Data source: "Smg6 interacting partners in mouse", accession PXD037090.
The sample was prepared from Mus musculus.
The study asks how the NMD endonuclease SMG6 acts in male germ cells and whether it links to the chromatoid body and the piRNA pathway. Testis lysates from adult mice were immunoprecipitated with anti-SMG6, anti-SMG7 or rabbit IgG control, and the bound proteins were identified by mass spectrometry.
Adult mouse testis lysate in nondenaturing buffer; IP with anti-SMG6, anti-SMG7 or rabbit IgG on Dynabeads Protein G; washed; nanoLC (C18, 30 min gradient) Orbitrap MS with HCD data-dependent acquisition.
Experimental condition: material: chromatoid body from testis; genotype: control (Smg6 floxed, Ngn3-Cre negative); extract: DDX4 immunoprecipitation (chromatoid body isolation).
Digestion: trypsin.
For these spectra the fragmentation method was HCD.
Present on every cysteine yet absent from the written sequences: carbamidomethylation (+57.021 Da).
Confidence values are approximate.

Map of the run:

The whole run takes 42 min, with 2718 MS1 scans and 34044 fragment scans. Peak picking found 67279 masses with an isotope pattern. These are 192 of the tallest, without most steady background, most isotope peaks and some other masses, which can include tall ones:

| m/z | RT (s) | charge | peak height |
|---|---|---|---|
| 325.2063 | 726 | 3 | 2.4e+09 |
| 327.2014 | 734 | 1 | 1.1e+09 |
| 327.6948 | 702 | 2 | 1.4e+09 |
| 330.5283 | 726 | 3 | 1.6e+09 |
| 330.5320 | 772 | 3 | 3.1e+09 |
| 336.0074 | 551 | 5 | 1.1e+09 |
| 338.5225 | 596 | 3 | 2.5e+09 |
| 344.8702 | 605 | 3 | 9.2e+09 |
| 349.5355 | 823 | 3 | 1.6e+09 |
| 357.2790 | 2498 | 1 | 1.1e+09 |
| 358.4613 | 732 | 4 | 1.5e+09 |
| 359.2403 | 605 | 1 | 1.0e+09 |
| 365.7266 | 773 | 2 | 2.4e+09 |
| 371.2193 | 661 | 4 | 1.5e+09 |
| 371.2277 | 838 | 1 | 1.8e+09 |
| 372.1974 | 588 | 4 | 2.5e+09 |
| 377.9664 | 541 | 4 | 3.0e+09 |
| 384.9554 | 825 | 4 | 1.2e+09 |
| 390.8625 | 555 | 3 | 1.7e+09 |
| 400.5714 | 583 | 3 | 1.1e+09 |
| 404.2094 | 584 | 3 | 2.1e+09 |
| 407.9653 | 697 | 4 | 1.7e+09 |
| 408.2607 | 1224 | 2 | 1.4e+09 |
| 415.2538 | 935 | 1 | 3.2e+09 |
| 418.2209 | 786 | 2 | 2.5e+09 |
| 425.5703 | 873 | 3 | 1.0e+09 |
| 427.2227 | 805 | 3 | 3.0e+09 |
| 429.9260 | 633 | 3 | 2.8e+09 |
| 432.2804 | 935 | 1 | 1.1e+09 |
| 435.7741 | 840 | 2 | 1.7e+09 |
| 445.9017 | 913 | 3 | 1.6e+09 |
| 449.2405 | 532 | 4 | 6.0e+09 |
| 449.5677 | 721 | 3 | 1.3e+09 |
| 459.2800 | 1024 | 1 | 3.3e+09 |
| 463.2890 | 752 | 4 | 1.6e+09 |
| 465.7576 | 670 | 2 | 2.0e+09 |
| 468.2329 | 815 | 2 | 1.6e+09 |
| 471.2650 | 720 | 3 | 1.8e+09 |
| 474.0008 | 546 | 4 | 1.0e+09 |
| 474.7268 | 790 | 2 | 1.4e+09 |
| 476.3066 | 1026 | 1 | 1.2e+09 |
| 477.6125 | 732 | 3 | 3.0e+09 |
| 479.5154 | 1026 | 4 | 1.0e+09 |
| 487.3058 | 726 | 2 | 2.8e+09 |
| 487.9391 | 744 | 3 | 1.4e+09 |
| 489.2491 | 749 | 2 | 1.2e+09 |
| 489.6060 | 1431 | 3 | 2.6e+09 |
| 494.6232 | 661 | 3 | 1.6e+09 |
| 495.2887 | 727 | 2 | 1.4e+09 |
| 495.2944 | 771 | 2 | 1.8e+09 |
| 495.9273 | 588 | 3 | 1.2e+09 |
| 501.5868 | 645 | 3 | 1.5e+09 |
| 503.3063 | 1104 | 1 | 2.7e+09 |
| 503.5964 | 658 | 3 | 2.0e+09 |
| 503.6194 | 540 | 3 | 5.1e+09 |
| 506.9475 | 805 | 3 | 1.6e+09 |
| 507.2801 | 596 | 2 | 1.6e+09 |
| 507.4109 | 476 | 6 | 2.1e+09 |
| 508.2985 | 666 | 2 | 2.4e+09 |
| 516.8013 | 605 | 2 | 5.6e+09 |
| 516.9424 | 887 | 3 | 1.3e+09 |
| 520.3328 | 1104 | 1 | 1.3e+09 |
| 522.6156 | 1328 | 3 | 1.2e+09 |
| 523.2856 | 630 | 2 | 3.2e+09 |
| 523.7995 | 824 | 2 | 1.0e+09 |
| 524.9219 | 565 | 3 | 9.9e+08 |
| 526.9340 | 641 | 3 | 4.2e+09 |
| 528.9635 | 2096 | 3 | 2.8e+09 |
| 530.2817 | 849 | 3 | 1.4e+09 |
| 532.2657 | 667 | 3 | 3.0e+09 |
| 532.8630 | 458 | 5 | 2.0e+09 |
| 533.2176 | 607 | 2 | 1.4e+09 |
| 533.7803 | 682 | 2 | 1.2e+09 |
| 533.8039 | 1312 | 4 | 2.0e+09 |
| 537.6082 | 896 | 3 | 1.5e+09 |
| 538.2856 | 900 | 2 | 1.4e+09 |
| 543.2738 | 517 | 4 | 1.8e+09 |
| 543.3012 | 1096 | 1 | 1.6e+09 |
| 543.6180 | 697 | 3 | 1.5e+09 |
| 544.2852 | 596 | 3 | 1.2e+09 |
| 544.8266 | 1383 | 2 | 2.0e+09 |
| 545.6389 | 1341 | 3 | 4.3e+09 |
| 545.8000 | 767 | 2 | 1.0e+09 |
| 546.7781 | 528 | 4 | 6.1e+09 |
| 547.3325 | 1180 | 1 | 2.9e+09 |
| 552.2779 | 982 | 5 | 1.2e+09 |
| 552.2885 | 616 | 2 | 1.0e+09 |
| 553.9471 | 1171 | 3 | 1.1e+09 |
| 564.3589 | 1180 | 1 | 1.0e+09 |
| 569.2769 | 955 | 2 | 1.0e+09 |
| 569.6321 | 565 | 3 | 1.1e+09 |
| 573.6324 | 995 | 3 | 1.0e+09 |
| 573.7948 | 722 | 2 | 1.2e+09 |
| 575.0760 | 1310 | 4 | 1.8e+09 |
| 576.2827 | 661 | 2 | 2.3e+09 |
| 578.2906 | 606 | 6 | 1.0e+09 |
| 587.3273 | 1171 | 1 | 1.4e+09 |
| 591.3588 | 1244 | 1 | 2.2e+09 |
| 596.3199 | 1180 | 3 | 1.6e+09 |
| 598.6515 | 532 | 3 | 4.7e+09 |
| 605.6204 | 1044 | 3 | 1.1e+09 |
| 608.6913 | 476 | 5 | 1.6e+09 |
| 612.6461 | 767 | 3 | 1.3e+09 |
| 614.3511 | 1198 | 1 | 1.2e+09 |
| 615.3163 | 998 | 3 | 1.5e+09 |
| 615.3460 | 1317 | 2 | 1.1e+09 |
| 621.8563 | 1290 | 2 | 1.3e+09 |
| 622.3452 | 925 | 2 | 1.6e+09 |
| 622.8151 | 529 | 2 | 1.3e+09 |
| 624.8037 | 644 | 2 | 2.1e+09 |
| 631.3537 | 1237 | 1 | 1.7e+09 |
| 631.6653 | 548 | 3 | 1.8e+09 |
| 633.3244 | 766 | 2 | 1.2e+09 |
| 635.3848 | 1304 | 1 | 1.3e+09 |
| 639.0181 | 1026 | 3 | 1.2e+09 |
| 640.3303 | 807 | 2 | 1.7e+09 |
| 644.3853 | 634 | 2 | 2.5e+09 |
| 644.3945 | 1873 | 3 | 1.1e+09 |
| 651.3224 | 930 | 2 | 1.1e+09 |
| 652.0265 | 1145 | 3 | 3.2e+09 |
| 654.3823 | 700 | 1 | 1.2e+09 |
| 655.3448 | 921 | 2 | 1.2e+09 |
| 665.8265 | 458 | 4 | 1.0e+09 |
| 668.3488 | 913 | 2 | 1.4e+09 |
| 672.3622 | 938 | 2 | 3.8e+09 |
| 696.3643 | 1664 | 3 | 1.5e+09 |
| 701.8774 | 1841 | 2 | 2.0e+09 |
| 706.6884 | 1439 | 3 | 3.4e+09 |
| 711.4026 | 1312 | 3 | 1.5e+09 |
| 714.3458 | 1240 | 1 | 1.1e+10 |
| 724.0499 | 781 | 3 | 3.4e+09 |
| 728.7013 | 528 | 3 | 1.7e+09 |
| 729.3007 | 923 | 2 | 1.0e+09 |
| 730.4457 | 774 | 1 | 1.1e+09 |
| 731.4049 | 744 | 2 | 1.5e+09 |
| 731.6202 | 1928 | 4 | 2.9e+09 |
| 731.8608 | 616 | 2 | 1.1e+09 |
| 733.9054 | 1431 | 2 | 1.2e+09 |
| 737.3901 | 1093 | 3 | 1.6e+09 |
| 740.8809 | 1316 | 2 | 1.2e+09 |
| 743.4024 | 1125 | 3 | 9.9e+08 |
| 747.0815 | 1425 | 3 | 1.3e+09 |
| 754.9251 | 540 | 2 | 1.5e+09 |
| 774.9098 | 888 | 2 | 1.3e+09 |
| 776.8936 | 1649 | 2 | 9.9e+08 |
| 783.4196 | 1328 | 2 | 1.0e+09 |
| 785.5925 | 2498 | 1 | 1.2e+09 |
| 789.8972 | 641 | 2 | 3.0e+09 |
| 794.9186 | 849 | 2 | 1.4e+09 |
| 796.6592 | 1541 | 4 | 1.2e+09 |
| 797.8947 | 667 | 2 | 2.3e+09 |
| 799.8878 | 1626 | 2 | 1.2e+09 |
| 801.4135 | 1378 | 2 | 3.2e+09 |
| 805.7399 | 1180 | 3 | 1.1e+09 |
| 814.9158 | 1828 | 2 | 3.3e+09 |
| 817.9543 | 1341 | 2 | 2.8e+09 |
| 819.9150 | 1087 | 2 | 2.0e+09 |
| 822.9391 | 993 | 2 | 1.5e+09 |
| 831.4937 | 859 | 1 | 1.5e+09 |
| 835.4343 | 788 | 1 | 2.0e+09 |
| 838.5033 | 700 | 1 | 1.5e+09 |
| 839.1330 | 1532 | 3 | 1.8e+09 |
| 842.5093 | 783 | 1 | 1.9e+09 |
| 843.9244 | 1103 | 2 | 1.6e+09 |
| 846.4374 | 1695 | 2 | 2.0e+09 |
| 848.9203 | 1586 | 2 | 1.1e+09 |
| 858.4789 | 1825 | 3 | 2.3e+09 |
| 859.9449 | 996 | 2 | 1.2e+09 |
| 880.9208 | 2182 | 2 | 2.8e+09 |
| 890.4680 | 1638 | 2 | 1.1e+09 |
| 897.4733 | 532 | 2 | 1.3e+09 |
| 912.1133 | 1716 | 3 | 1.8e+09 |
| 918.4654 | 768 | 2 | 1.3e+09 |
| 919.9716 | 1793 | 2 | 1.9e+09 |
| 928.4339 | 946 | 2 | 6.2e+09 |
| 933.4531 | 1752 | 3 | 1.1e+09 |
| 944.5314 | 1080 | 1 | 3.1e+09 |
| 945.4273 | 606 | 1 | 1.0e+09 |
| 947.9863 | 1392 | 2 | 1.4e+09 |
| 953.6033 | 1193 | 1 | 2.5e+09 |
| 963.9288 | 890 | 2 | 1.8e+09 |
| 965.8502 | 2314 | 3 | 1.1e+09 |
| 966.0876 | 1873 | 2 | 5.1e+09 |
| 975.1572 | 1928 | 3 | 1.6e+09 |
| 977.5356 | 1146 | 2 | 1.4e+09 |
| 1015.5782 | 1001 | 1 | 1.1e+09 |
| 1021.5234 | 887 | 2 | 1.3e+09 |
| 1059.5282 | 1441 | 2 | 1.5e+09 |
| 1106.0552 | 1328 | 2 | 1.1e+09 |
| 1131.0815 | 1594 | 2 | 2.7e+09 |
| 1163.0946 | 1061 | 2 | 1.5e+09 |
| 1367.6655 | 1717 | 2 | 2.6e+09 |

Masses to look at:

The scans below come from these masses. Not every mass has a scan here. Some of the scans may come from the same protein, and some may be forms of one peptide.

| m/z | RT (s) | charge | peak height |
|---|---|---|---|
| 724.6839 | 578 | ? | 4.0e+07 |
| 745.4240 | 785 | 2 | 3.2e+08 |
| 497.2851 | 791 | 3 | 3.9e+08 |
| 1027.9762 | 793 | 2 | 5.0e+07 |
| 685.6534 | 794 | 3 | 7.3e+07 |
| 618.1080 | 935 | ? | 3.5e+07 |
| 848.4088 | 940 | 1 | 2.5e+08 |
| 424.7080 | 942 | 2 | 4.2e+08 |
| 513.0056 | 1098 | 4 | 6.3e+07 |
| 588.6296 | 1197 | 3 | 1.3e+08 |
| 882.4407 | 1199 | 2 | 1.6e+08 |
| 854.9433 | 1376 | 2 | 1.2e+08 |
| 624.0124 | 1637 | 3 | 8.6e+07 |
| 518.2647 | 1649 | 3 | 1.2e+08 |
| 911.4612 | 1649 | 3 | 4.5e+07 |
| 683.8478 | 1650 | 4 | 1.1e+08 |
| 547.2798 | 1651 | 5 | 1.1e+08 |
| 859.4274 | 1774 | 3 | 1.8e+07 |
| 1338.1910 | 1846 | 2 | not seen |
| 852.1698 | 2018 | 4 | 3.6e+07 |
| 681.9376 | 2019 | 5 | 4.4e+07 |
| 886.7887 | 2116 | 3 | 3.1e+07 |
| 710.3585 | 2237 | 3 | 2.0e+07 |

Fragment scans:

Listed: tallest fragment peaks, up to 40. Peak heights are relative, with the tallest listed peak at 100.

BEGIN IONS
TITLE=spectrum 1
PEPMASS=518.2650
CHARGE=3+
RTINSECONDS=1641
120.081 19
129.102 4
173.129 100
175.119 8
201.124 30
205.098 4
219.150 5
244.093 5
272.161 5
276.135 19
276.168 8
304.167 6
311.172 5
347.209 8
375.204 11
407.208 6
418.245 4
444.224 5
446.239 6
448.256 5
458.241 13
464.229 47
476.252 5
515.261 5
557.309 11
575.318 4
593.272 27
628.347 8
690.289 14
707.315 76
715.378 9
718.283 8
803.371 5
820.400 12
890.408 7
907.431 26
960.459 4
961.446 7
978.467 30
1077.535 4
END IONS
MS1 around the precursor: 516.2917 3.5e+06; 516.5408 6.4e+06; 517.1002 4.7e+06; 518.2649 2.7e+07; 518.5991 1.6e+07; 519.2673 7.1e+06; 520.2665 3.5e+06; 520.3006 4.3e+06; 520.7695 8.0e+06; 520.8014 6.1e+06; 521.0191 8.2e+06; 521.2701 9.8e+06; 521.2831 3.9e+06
What it could be:
  SIAGFVASINEGMTR: 99%
Protein: Piwi-like protein 1 (Piwil1, Q9JMB7)
What each peak is: 120.081 (imm F) | 173.129 (a2) | 175.119 (y1) | 201.124 (b2) | 205.098 (GF internal) | 244.093 (NE internal) | 272.161 (b3) | 276.135 (AGF internal) | 276.168 (y2) | 304.167 (GFV internal) | 311.172 (b4-18) | 375.204 (AGFV internal) | 407.208 (y3) | 448.256 (a5) | 458.241 (b5-18) | 464.229 (y4) | 476.252 (b5) | 557.309 (b6-18) | 575.318 (b6) | 593.272 (y5) | 628.347 (b7-18) | 690.289 (y6-17) | 707.315 (y6) | 715.378 (b8-18) | 803.371 (y7-17) | 820.400 (y7) | 890.408 (y8-17) | 907.431 (y8) | 960.459 (y9-18) | 961.446 (y9-17) | 978.467 (y9) | 1077.535 (y10)

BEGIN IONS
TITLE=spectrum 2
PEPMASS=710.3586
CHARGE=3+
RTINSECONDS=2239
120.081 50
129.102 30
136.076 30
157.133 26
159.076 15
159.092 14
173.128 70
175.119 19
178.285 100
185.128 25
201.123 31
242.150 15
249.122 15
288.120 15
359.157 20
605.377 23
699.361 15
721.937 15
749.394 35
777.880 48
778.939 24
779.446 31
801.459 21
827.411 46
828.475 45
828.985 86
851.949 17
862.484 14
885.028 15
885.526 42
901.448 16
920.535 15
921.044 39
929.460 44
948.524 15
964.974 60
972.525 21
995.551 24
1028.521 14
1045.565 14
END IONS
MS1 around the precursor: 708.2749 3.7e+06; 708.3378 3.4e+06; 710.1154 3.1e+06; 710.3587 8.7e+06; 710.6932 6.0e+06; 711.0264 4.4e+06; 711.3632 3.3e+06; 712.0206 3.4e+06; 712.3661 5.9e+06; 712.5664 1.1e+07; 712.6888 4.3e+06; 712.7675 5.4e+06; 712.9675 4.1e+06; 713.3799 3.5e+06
What it could be:
  SIAGFVASINEGMTRWFSR: 90%
Protein: Piwi-like protein 1 (Piwil1, Q9JMB7)
What each peak is: 120.081 (imm F) | 159.092 (imm W) | 173.128 (a2) | 175.119 (y1) | 201.123 (b2) | 242.150 (IAG internal) | 777.880 (y13^2+) | 827.411 (y14^2+) | 929.460 (y16^2+) | 964.974 (y17^2+)

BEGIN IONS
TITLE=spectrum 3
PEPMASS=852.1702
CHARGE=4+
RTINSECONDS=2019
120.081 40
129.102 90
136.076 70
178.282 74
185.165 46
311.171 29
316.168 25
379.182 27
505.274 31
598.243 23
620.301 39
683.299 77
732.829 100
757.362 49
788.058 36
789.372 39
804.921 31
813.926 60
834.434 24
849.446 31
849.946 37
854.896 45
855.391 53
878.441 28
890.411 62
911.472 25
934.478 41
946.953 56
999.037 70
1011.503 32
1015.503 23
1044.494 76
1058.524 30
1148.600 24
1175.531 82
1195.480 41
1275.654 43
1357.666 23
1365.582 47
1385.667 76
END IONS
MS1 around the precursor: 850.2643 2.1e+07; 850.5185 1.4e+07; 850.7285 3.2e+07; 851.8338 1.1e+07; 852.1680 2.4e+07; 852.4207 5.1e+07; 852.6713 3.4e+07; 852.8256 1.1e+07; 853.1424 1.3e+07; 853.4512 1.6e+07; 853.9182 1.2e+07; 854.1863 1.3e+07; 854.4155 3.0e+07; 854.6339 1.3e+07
What it could be:
  MGGELWRVDMPLKLAMIVGIDCYHDTTAGR: 90%
Protein: Piwi-like protein 1 (Piwil1, Q9JMB7)
What each peak is: 136.076 (imm Y) | 316.168 (LAM internal) | 379.182 (y7^2+) | 505.274 (y5) | 598.243 (y10^2+) | 620.301 (y6) | 683.299 (y12^2+) | 732.829 (y13^2+) | 757.362 (y7) | 788.058 (y21^3+) | 789.372 (y14^2+) | 804.921 (b14-18^2+) | 813.926 (b14^2+) | 849.446 (b15^2+) | 849.946 (b15^2+ isotope) | 854.896 (y15^2+) | 855.391 (y15^2+ isotope) | 890.411 (y16^2+) | 946.953 (y17^2+) | 1044.494 (b9) | 1175.531 (b10) | 1195.480 (y10) | 1365.582 (y12) | 1385.667 (b12)

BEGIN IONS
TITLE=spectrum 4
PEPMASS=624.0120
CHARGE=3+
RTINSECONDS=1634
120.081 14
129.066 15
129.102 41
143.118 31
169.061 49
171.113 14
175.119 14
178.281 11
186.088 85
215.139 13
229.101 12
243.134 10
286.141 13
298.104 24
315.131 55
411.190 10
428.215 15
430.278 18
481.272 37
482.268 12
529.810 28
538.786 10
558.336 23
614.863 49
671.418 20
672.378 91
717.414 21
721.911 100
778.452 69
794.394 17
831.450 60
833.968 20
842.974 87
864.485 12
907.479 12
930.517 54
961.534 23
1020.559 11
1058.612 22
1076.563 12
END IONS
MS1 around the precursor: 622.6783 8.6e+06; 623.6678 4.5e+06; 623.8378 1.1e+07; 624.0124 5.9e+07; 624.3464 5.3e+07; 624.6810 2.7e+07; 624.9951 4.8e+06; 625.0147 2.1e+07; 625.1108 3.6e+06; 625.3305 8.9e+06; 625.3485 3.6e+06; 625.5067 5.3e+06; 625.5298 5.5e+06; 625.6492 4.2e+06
What it could be:
  GQELVDGLKVCLQAALR: 99%
Protein: Piwi-like protein 1 (Piwil1, Q9JMB7)
What each peak is: 169.061 (b2-17) | 175.119 (y1) | 186.088 (b2) | 215.139 (EL-28 internal) | 243.134 (EL internal) | 298.104 (b3-17) | 315.131 (b3) | 411.190 (b4-17) | 428.215 (b4) | 430.278 (y4) | 529.810 (y9^2+) | 558.336 (y5) | 614.863 (y11^2+) | 671.418 (y6) | 672.378 (y12^2+) | 721.911 (y13^2+) | 778.452 (y14^2+) | 831.450 (y7) | 833.968 (y15-18^2+) | 842.974 (y15^2+) | 930.517 (y8) | 1058.612 (y9)
Probably mixed in: GIDPFSLDALAK [z=2] - 171.113 (b2) | 286.141 (b3) | 717.414 (y7) | 864.485 (y8) | 961.534 (y9) | 1076.563 (y10)

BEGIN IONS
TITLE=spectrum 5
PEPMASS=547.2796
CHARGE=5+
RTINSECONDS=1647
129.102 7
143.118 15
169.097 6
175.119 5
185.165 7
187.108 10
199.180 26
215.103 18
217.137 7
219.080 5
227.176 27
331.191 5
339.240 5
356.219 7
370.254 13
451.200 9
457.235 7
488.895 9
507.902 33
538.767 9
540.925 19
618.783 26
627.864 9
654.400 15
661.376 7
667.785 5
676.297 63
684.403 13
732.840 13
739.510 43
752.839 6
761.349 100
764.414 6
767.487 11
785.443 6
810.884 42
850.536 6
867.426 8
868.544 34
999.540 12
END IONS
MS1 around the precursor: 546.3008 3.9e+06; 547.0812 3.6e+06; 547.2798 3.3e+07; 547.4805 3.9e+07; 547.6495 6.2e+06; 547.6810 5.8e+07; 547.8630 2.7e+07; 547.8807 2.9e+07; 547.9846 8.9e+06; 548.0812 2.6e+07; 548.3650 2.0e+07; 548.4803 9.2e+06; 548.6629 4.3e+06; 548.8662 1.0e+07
What it could be:
  VDMPLKLAMIVGIDCYHDTTAGRR: 90%
Protein: Piwi-like protein 1 (Piwil1, Q9JMB7)
What each peak is: 175.119 (y1) | 187.108 (a2) | 215.103 (b2) | 331.191 (y6^2+) | 339.240 (PLK internal) | 451.200 (y11^3+) | 457.235 (y8^2+) | 488.895 (y12^3+) | 507.902 (y13^3+) | 538.767 (y9^2+) | 540.925 (y14^3+) | 618.783 (y10^2+) | 654.400 (PLKLAM internal) | 661.376 (y6) | 667.785 (y11-17^2+) | 676.297 (y11^2+) | 732.840 (y12^2+) | 752.839 (y13-17^2+) | 761.349 (y13^2+) | 810.884 (y14^2+) | 867.426 (y15^2+) | 999.540 (b9)

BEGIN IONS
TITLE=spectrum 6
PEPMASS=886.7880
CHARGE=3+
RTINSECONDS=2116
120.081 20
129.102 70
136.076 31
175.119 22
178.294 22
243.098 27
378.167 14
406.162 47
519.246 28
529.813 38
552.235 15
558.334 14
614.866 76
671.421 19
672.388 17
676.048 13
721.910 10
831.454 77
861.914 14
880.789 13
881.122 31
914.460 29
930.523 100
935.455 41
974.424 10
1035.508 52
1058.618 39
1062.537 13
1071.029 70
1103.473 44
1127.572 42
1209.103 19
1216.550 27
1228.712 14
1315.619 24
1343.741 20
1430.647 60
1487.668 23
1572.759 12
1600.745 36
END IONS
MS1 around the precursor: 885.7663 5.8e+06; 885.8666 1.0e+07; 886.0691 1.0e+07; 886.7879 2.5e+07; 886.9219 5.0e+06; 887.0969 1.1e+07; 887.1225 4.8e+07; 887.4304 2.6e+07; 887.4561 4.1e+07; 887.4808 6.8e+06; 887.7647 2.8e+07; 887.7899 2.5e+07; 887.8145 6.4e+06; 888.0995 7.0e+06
What it could be:
  CVFQ(-17.03)DRGQELVDGLKVCLQAALR: 35%
  CVFQDRGQ(-17.03)ELVDGLKVCLQAALR: 35%
  something unlisted: 30%
Protein: Piwi-like protein 1 (Piwil1, Q9JMB7), if the peptide is right
What each peak is (top candidate): 120.081 (imm F) | 175.119 (y1) | 529.813 (y9^2+) | 552.235 (b9^2+) | 558.334 (y5) | 614.866 (y11^2+) | 671.421 (y6) | 672.388 (y12^2+) | 721.910 (y13^2+) | 831.454 (y7) | 880.789 (p-18^3+) | 881.122 (p-17^3+) | 914.460 (b16^2+) | 930.523 (y8) | 974.424 (b8) | 1058.618 (y9) | 1103.473 (b9) | 1216.550 (b10) | 1228.712 (y11) | 1315.619 (b11) | 1343.741 (y12) | 1430.647 (b12) | 1487.668 (b13) | 1572.759 (a14) | 1600.745 (b14)

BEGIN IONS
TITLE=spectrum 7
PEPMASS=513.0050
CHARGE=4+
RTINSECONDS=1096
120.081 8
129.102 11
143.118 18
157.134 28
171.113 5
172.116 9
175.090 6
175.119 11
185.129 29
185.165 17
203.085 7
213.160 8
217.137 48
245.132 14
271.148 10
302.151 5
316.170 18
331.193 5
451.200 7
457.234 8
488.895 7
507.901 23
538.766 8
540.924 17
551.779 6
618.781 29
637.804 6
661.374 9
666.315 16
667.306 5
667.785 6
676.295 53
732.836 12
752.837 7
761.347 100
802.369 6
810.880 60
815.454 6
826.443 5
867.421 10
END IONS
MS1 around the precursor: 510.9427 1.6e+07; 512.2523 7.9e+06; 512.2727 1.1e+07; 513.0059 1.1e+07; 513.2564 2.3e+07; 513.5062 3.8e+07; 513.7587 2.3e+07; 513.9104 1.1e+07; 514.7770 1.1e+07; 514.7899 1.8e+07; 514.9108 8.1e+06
Relative to scan 5, this peptide measures about 683.37 Da lighter. Shared peaks include that scan's y11^3+, y12^2+, y12^3+, y13^2+, y13^3+, y14^2+, y14^3+ and y15^2+. Shifted by that mass: scan 5's b9 to 316.170 (b3 here).
What it could be:
  LAMIVGIDCYHDTTAGRR: 99%
Protein: Piwi-like protein 1 (Piwil1, Q9JMB7)
What each peak is: 143.118 (GI-28 internal) | 157.134 (a2) | 171.113 (GI internal) | 175.090 (AM-28 internal) | 175.119 (y1) | 185.129 (b2) | 185.165 (IV-28 internal) | 203.085 (AM internal) | 213.160 (IV internal) | 217.137 (MI-28 internal) | 245.132 (MI internal) | 316.170 (b3) | 331.193 (y6^2+) | 451.200 (y11^3+) | 457.234 (y8^2+) | 488.895 (y12^3+) | 507.901 (y13^3+) | 538.766 (y9^2+) | 540.924 (y14^3+) | 618.781 (y10^2+) | 661.374 (y6) | 667.785 (y11-17^2+) | 676.295 (y11^2+) | 732.836 (y12^2+) | 752.837 (y13-17^2+) | 761.347 (y13^2+) | 802.369 (y14-17^2+) | 810.880 (y14^2+) | 867.421 (y15^2+)

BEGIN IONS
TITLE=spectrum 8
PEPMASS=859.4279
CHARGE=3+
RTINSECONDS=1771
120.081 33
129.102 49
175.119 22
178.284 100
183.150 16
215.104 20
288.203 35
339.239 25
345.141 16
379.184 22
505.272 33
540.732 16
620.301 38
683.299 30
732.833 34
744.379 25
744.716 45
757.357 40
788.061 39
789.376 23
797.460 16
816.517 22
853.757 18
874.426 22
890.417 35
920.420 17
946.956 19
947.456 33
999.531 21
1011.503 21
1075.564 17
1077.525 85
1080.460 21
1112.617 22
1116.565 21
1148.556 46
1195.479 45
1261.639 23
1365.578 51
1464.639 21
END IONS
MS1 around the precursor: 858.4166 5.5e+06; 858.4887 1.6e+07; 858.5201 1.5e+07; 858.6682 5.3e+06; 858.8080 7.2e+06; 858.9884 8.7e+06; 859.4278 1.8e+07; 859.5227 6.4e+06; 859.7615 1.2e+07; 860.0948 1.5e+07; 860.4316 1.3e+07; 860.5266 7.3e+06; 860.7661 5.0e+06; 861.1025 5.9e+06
Relative to scan 5, this peptide measures about 156.10 Da lighter. Shared peaks include that scan's b2, b9 and y1. Shifted by that mass, divided by the ion's charge: that scan's y6 to 505.272 (y5 here), y8^2+ to 379.184 (y7^2+ here), y10^2+ to 540.732 (y9^2+ here), y13^2+ to 683.299 (y12^2+ here), y14^2+ to 732.833 (y13^2+ here).
What it could be:
  VDMPLKLAMIVGIDCYHDTTAGR: 99%
Protein: Piwi-like protein 1 (Piwil1, Q9JMB7)
What each peak is: 175.119 (y1) | 215.104 (b2) | 339.239 (PLK internal) | 379.184 (y7^2+) | 505.272 (y5) | 540.732 (y9^2+) | 620.301 (y6) | 683.299 (y12^2+) | 732.833 (y13^2+) | 744.379 (y20^3+) | 744.716 (y20^3+ isotope) | 757.357 (y7) | 788.061 (y21^3+) | 789.376 (y14^2+) | 797.460 (b7) | 853.757 (p-17^3+) | 890.417 (y16^2+) | 920.420 (y8) | 946.956 (y17^2+) | 947.456 (y17^2+ isotope) | 999.531 (b9) | 1080.460 (y9) | 1112.617 (b10) | 1195.479 (y10) | 1365.578 (y12) | 1464.639 (y13)

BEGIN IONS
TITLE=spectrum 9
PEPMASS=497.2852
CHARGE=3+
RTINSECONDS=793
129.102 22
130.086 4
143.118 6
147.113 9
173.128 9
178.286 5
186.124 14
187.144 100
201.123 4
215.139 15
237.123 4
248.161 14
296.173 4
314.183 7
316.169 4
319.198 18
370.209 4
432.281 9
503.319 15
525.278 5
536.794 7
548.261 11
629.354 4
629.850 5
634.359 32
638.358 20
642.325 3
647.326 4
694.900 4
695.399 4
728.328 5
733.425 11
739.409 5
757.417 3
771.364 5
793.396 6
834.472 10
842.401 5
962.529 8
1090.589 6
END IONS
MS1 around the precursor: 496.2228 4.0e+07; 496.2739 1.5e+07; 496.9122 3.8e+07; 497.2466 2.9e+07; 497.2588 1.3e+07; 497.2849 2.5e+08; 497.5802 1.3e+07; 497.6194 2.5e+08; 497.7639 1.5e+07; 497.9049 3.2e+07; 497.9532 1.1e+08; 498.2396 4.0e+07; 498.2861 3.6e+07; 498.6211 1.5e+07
What it could be:
  TLGKQQTVMAIATK: 99%
Protein: Piwi-like protein 1 (Piwil1, Q9JMB7)
What each peak is: 129.102 (y1-18) | 130.086 (y1-17) | 147.113 (y1) | 173.128 (TV-28 internal) | 186.124 (GK internal) | 187.144 (a2) | 201.123 (TV internal) | 215.139 (b2) | 248.161 (y2) | 314.183 (GKQ internal) | 316.169 (MAI internal) | 319.198 (y3) | 370.209 (b7-18^2+) | 432.281 (y4) | 503.319 (y5) | 536.794 (y10-18^2+) | 629.354 (y12-18^2+) | 629.850 (y12-17^2+) | 634.359 (y6) | 638.358 (y12^2+) | 694.900 (y13^2+) | 695.399 (y13^2+ isotope) | 733.425 (y7) | 739.409 (b7-18) | 757.417 (b7) | 834.472 (y8) | 962.529 (y9) | 1090.589 (y10)

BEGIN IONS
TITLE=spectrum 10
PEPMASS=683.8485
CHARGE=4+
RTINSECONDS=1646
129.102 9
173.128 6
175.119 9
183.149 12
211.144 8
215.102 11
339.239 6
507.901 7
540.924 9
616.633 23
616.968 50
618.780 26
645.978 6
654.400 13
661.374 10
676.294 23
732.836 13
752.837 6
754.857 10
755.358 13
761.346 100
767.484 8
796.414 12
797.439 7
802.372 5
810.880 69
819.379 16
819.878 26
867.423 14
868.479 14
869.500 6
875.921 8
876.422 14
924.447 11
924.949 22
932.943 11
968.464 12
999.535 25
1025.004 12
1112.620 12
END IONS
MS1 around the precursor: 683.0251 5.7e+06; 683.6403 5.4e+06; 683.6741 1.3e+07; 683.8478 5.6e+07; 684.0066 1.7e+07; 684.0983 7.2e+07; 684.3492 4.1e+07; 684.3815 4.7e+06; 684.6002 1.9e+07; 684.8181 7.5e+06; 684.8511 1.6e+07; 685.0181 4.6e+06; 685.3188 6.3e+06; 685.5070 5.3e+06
Same neutral mass as scan 5, in a different charge state and at about the same time. The peaks in common include that scan's y10^2+, y11^2+, y12^2+, y13^2+, y13^3+, y14^2+, y14^3+ and y15^2+.
What it could be:
  VDMPLKLAMIVGIDCYHDTTAGRR: 99%
Protein: Piwi-like protein 1 (Piwil1, Q9JMB7)
What each peak is: 175.119 (y1) | 183.149 (PL-28 internal) | 211.144 (PL internal) | 215.102 (b2) | 339.239 (PLK internal) | 507.901 (y13^3+) | 540.924 (y14^3+) | 618.780 (y10^2+) | 645.978 (y17^3+) | 654.400 (PLKLAM internal) | 661.374 (y6) | 676.294 (y11^2+) | 732.836 (y12^2+) | 752.837 (y13-17^2+) | 761.346 (y13^2+) | 796.414 (y21^3+) | 802.372 (y14-17^2+) | 810.880 (y14^2+) | 867.423 (y15^2+) | 932.943 (y16^2+) | 968.464 (y17^2+) | 999.535 (b9) | 1025.004 (y18^2+) | 1112.620 (b10)

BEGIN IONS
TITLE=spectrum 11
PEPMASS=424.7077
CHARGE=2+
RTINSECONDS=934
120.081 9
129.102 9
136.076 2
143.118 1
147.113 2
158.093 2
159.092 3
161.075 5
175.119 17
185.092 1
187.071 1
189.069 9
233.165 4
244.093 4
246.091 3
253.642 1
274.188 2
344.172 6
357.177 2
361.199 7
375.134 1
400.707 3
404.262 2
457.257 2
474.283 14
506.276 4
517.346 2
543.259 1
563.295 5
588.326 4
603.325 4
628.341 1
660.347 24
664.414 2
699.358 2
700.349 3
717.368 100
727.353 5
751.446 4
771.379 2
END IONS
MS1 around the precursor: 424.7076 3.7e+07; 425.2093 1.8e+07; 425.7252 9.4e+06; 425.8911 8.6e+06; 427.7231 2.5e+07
What it could be:
  MGGELWR: 99%
Protein: Piwi-like protein 1 (Piwil1, Q9JMB7)
What each peak is: 158.093 (y1-17) | 159.092 (imm W) | 161.075 (a2) | 175.119 (y1) | 187.071 (GE internal) | 189.069 (b2) | 244.093 (GGE internal) | 246.091 (b3) | 344.172 (y2-17) | 357.177 (GGEL internal) | 361.199 (y2) | 375.134 (b4) | 457.257 (y3-17) | 474.283 (y3) | 603.325 (y4) | 660.347 (y5) | 699.358 (y6-18) | 700.349 (y6-17) | 717.368 (y6)

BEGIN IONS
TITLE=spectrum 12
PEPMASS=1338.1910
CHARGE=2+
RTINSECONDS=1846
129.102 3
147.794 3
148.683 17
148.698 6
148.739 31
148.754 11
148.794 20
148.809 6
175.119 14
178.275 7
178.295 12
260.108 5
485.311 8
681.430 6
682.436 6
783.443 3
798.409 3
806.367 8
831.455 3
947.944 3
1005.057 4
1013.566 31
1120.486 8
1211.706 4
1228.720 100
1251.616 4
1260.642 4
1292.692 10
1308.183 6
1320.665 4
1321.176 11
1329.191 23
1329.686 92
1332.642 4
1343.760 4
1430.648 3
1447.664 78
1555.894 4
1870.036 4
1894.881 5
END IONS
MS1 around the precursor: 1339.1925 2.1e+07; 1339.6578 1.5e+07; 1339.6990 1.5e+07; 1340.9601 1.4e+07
Compared with scan 4, the neutral mass is about 805.35 Da heavier. The peaks in common include that scan's y1 and y7. Moved by the same mass: that scan's b3 to 1120.486 (b9 here).
What it could be:
  CVFQDRGQELVDGLKVCLQAALR: 90%
Protein: Piwi-like protein 1 (Piwil1, Q9JMB7)
What each peak is: 175.119 (y1) | 260.108 (b2) | 806.367 (b6) | 831.455 (y7) | 1005.057 (y18-17^2+) | 1013.566 (y18^2+) | 1120.486 (b9) | 1211.706 (y11-17) | 1228.720 (y11) | 1329.191 (p-18^2+) | 1329.686 (p-17^2+) | 1332.642 (b11) | 1343.760 (y12) | 1430.648 (b12-17) | 1447.664 (b12) | 1555.894 (y14) | 1870.036 (y17)

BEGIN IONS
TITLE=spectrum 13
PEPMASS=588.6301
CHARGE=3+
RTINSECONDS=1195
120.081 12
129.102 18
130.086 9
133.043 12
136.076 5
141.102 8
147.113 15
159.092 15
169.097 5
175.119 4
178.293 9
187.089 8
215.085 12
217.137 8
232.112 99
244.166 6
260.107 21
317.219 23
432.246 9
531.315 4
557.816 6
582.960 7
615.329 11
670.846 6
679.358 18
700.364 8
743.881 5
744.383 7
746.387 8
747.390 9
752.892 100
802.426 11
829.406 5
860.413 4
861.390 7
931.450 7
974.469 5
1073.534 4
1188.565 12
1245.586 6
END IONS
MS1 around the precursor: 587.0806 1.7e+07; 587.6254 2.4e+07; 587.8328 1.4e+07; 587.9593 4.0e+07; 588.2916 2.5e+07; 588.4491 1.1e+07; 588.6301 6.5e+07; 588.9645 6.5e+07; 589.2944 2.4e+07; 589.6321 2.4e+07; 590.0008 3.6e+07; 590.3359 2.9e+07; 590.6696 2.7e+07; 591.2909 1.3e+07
Against scan 12, this peptide measures about 911.50 Da lighter. Recurring here: that scan's b2. Moved by the same mass, divided by the ion's charge: scan 12's y11 to 317.219 (y3 here), y18^2+ to 557.816 (y10^2+ here).
What it could be:
  CVFQDRGQELVDGLK: 99%
Protein: Piwi-like protein 1 (Piwil1, Q9JMB7)
What each peak is: 120.081 (imm F) | 129.102 (y1-18) | 130.086 (y1-17) | 133.043 (a1) | 147.113 (y1) | 232.112 (a2) | 260.107 (b2) | 317.219 (y3) | 432.246 (y4) | 531.315 (y5) | 557.816 (y10^2+) | 582.960 (p-17^3+) | 615.329 (y11^2+) | 670.846 (y12-17^2+) | 679.358 (y12^2+) | 743.881 (y13-18^2+) | 744.383 (y13-17^2+) | 752.892 (y13^2+) | 802.426 (y14^2+)

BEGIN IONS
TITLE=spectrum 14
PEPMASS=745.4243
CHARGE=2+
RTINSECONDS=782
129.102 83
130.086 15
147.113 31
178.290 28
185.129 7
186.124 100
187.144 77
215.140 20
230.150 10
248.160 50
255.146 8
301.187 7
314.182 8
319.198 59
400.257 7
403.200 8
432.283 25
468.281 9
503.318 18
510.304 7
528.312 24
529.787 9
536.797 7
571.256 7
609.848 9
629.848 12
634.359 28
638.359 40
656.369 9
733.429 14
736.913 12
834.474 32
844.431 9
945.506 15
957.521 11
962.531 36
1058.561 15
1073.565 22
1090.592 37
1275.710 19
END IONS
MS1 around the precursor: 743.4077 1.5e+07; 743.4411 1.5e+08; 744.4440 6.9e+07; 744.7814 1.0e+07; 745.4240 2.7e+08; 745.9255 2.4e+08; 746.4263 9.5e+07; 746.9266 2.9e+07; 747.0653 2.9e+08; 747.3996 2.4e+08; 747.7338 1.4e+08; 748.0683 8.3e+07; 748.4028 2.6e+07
Same neutral mass as scan 9, in a different charge state and at about the same time. The peaks in common include that scan's y4, y5, y6, y7, y8, y9, y10 and y12^2+.
What it could be:
  TLGKQQTVMAIATK: 99%
Protein: Piwi-like protein 1 (Piwil1, Q9JMB7)
What each peak is: 129.102 (y1-18) | 130.086 (y1-17) | 147.113 (y1) | 185.129 (AI internal) | 186.124 (GK internal) | 187.144 (a2) | 215.140 (b2) | 230.150 (y2-18) | 248.160 (y2) | 301.187 (y3-18) | 314.182 (GKQ internal) | 319.198 (y3) | 400.257 (b4) | 403.200 (TVMA internal) | 432.283 (y4) | 503.318 (y5) | 510.304 (b5-18) | 528.312 (b5) | 529.787 (b10^2+) | 536.797 (y10-18^2+) | 609.848 (y11^2+) | 629.848 (y12-17^2+) | 634.359 (y6) | 638.359 (y12^2+) | 656.369 (b6) | 733.429 (y7) | 736.913 (p-17^2+) | 834.474 (y8) | 945.506 (y9-17) | 962.531 (y9) | 1058.561 (b10) | 1073.565 (y10-17) | 1090.592 (y10) | 1275.710 (y12)

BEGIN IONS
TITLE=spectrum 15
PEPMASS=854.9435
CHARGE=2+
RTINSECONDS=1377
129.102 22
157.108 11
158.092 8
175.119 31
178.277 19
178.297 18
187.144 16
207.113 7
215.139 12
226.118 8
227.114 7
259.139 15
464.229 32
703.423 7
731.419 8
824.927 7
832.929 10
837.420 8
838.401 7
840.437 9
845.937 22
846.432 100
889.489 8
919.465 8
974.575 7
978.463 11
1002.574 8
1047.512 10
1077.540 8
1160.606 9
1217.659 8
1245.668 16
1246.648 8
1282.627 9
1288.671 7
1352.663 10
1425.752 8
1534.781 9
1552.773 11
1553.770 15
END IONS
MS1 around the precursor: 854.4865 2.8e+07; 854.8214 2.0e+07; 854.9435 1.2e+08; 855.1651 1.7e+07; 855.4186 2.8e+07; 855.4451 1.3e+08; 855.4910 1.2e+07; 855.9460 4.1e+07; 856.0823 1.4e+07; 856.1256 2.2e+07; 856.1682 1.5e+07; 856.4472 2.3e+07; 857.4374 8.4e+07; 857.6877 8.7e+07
Compared with scan 1, the neutral mass is about 156.10 Da heavier. The peaks in common include that scan's y1, y4, y9 and y10. Moved by the same mass: that scan's b6 to 731.419 (b7 here).
What it could be:
  RSIAGFVASINEGMTR: 99%
Protein: Piwi-like protein 1 (Piwil1, Q9JMB7)
What each peak is: 157.108 (y1-18) | 158.092 (y1-17) | 175.119 (y1) | 227.114 (b2-17) | 259.139 (y2-17) | 464.229 (y4) | 703.423 (a7) | 731.419 (b7) | 845.937 (p-18^2+) | 846.432 (p-17^2+) | 889.489 (b9) | 974.575 (a10) | 978.463 (y9) | 1002.574 (b10) | 1077.540 (y10) | 1217.659 (a12) | 1245.668 (b12) | 1352.663 (y13) | 1534.781 (b15) | 1552.773 (y15) | 1553.770 (y15 isotope)

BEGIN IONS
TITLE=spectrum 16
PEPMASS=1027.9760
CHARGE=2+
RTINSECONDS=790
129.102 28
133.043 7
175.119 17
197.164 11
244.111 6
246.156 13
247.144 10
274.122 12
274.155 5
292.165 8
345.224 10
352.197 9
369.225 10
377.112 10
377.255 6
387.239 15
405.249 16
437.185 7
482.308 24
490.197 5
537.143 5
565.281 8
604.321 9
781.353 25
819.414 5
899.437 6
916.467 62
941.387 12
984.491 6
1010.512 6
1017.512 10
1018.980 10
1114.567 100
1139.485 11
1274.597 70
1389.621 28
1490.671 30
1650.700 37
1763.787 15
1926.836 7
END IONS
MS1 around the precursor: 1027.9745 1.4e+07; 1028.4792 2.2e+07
What it could be:
  KYLCTDCPTPSQCVVAR: 99%
Protein: Piwi-like protein 1 (Piwil1, Q9JMB7)
What each peak is: 133.043 (imm C(cam)) | 175.119 (y1) | 246.156 (y2) | 274.122 (LC internal) | 274.155 (b2-18) | 292.165 (b2) | 345.224 (y3) | 377.112 (CTD internal) | 377.255 (a3) | 387.239 (b3-18) | 405.249 (b3) | 437.185 (YLC internal) | 490.197 (LCTD internal) | 537.143 (CTDC internal) | 565.281 (b4) | 604.321 (y5) | 781.353 (b6) | 819.414 (y7) | 899.437 (y8-17) | 916.467 (y8) | 941.387 (b7) | 1017.512 (y9) | 1114.567 (y10) | 1139.485 (b9) | 1274.597 (y11) | 1389.621 (y12) | 1490.671 (y13) | 1650.700 (y14) | 1763.787 (y15) | 1926.836 (y16)

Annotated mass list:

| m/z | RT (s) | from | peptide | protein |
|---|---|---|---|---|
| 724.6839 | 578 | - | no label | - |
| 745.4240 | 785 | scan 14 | TLGKQQTVMAIATK | Piwil1 |
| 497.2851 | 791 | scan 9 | TLGKQQTVMAIATK | Piwil1 |
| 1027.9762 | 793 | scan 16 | KYLCTDCPTPSQCVVAR | Piwil1 |
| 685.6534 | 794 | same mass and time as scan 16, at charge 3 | KYLCTDCPTPSQCVVAR | Piwil1 |
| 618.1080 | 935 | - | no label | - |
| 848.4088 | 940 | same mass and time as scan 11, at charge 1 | MGGELWR | Piwil1 |
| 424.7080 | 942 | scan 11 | MGGELWR | Piwil1 |
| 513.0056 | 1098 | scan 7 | LAMIVGIDCYHDTTAGRR | Piwil1 |
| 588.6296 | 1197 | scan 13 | CVFQDRGQELVDGLK | Piwil1 |
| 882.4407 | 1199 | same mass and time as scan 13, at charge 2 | CVFQDRGQELVDGLK | Piwil1 |
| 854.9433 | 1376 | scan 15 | RSIAGFVASINEGMTR | Piwil1 |
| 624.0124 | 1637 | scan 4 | GQELVDGLKVCLQAALR | Piwil1 |
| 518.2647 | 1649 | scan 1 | SIAGFVASINEGMTR | Piwil1 |
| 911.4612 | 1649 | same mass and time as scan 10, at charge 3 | VDMPLKLAMIVGIDCYHDTTAGRR | Piwil1 |
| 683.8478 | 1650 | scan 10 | VDMPLKLAMIVGIDCYHDTTAGRR | Piwil1 |
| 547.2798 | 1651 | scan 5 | VDMPLKLAMIVGIDCYHDTTAGRR | Piwil1 |
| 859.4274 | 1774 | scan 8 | VDMPLKLAMIVGIDCYHDTTAGR | Piwil1 |
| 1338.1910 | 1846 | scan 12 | CVFQDRGQELVDGLKVCLQAALR | Piwil1 |
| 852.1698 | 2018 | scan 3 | MGGELWRVDMPLKLAMIVGIDCYHDTTAGR | Piwil1 |
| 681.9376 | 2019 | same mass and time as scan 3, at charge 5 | MGGELWRVDMPLKLAMIVGIDCYHDTTAGR | Piwil1 |
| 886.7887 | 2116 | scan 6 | CVFQ(-17.03)DRGQELVDGLKVCLQAALR (only a guess) | Piwil1, if the peptide is right |
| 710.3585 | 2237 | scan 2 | SIAGFVASINEGMTRWFSR | Piwil1 |

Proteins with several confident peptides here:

- Scans 1, 2, 3, 4, 5, 7, 8, 9, 10, 11, 12, 13, 14, 15 and 16: 13 peptides of Piwi-like protein 1 (Piwil1, Q9JMB7). These scans cover residues 574-604 and 613-685 of its 862 residues. Scan 6 may belong here too.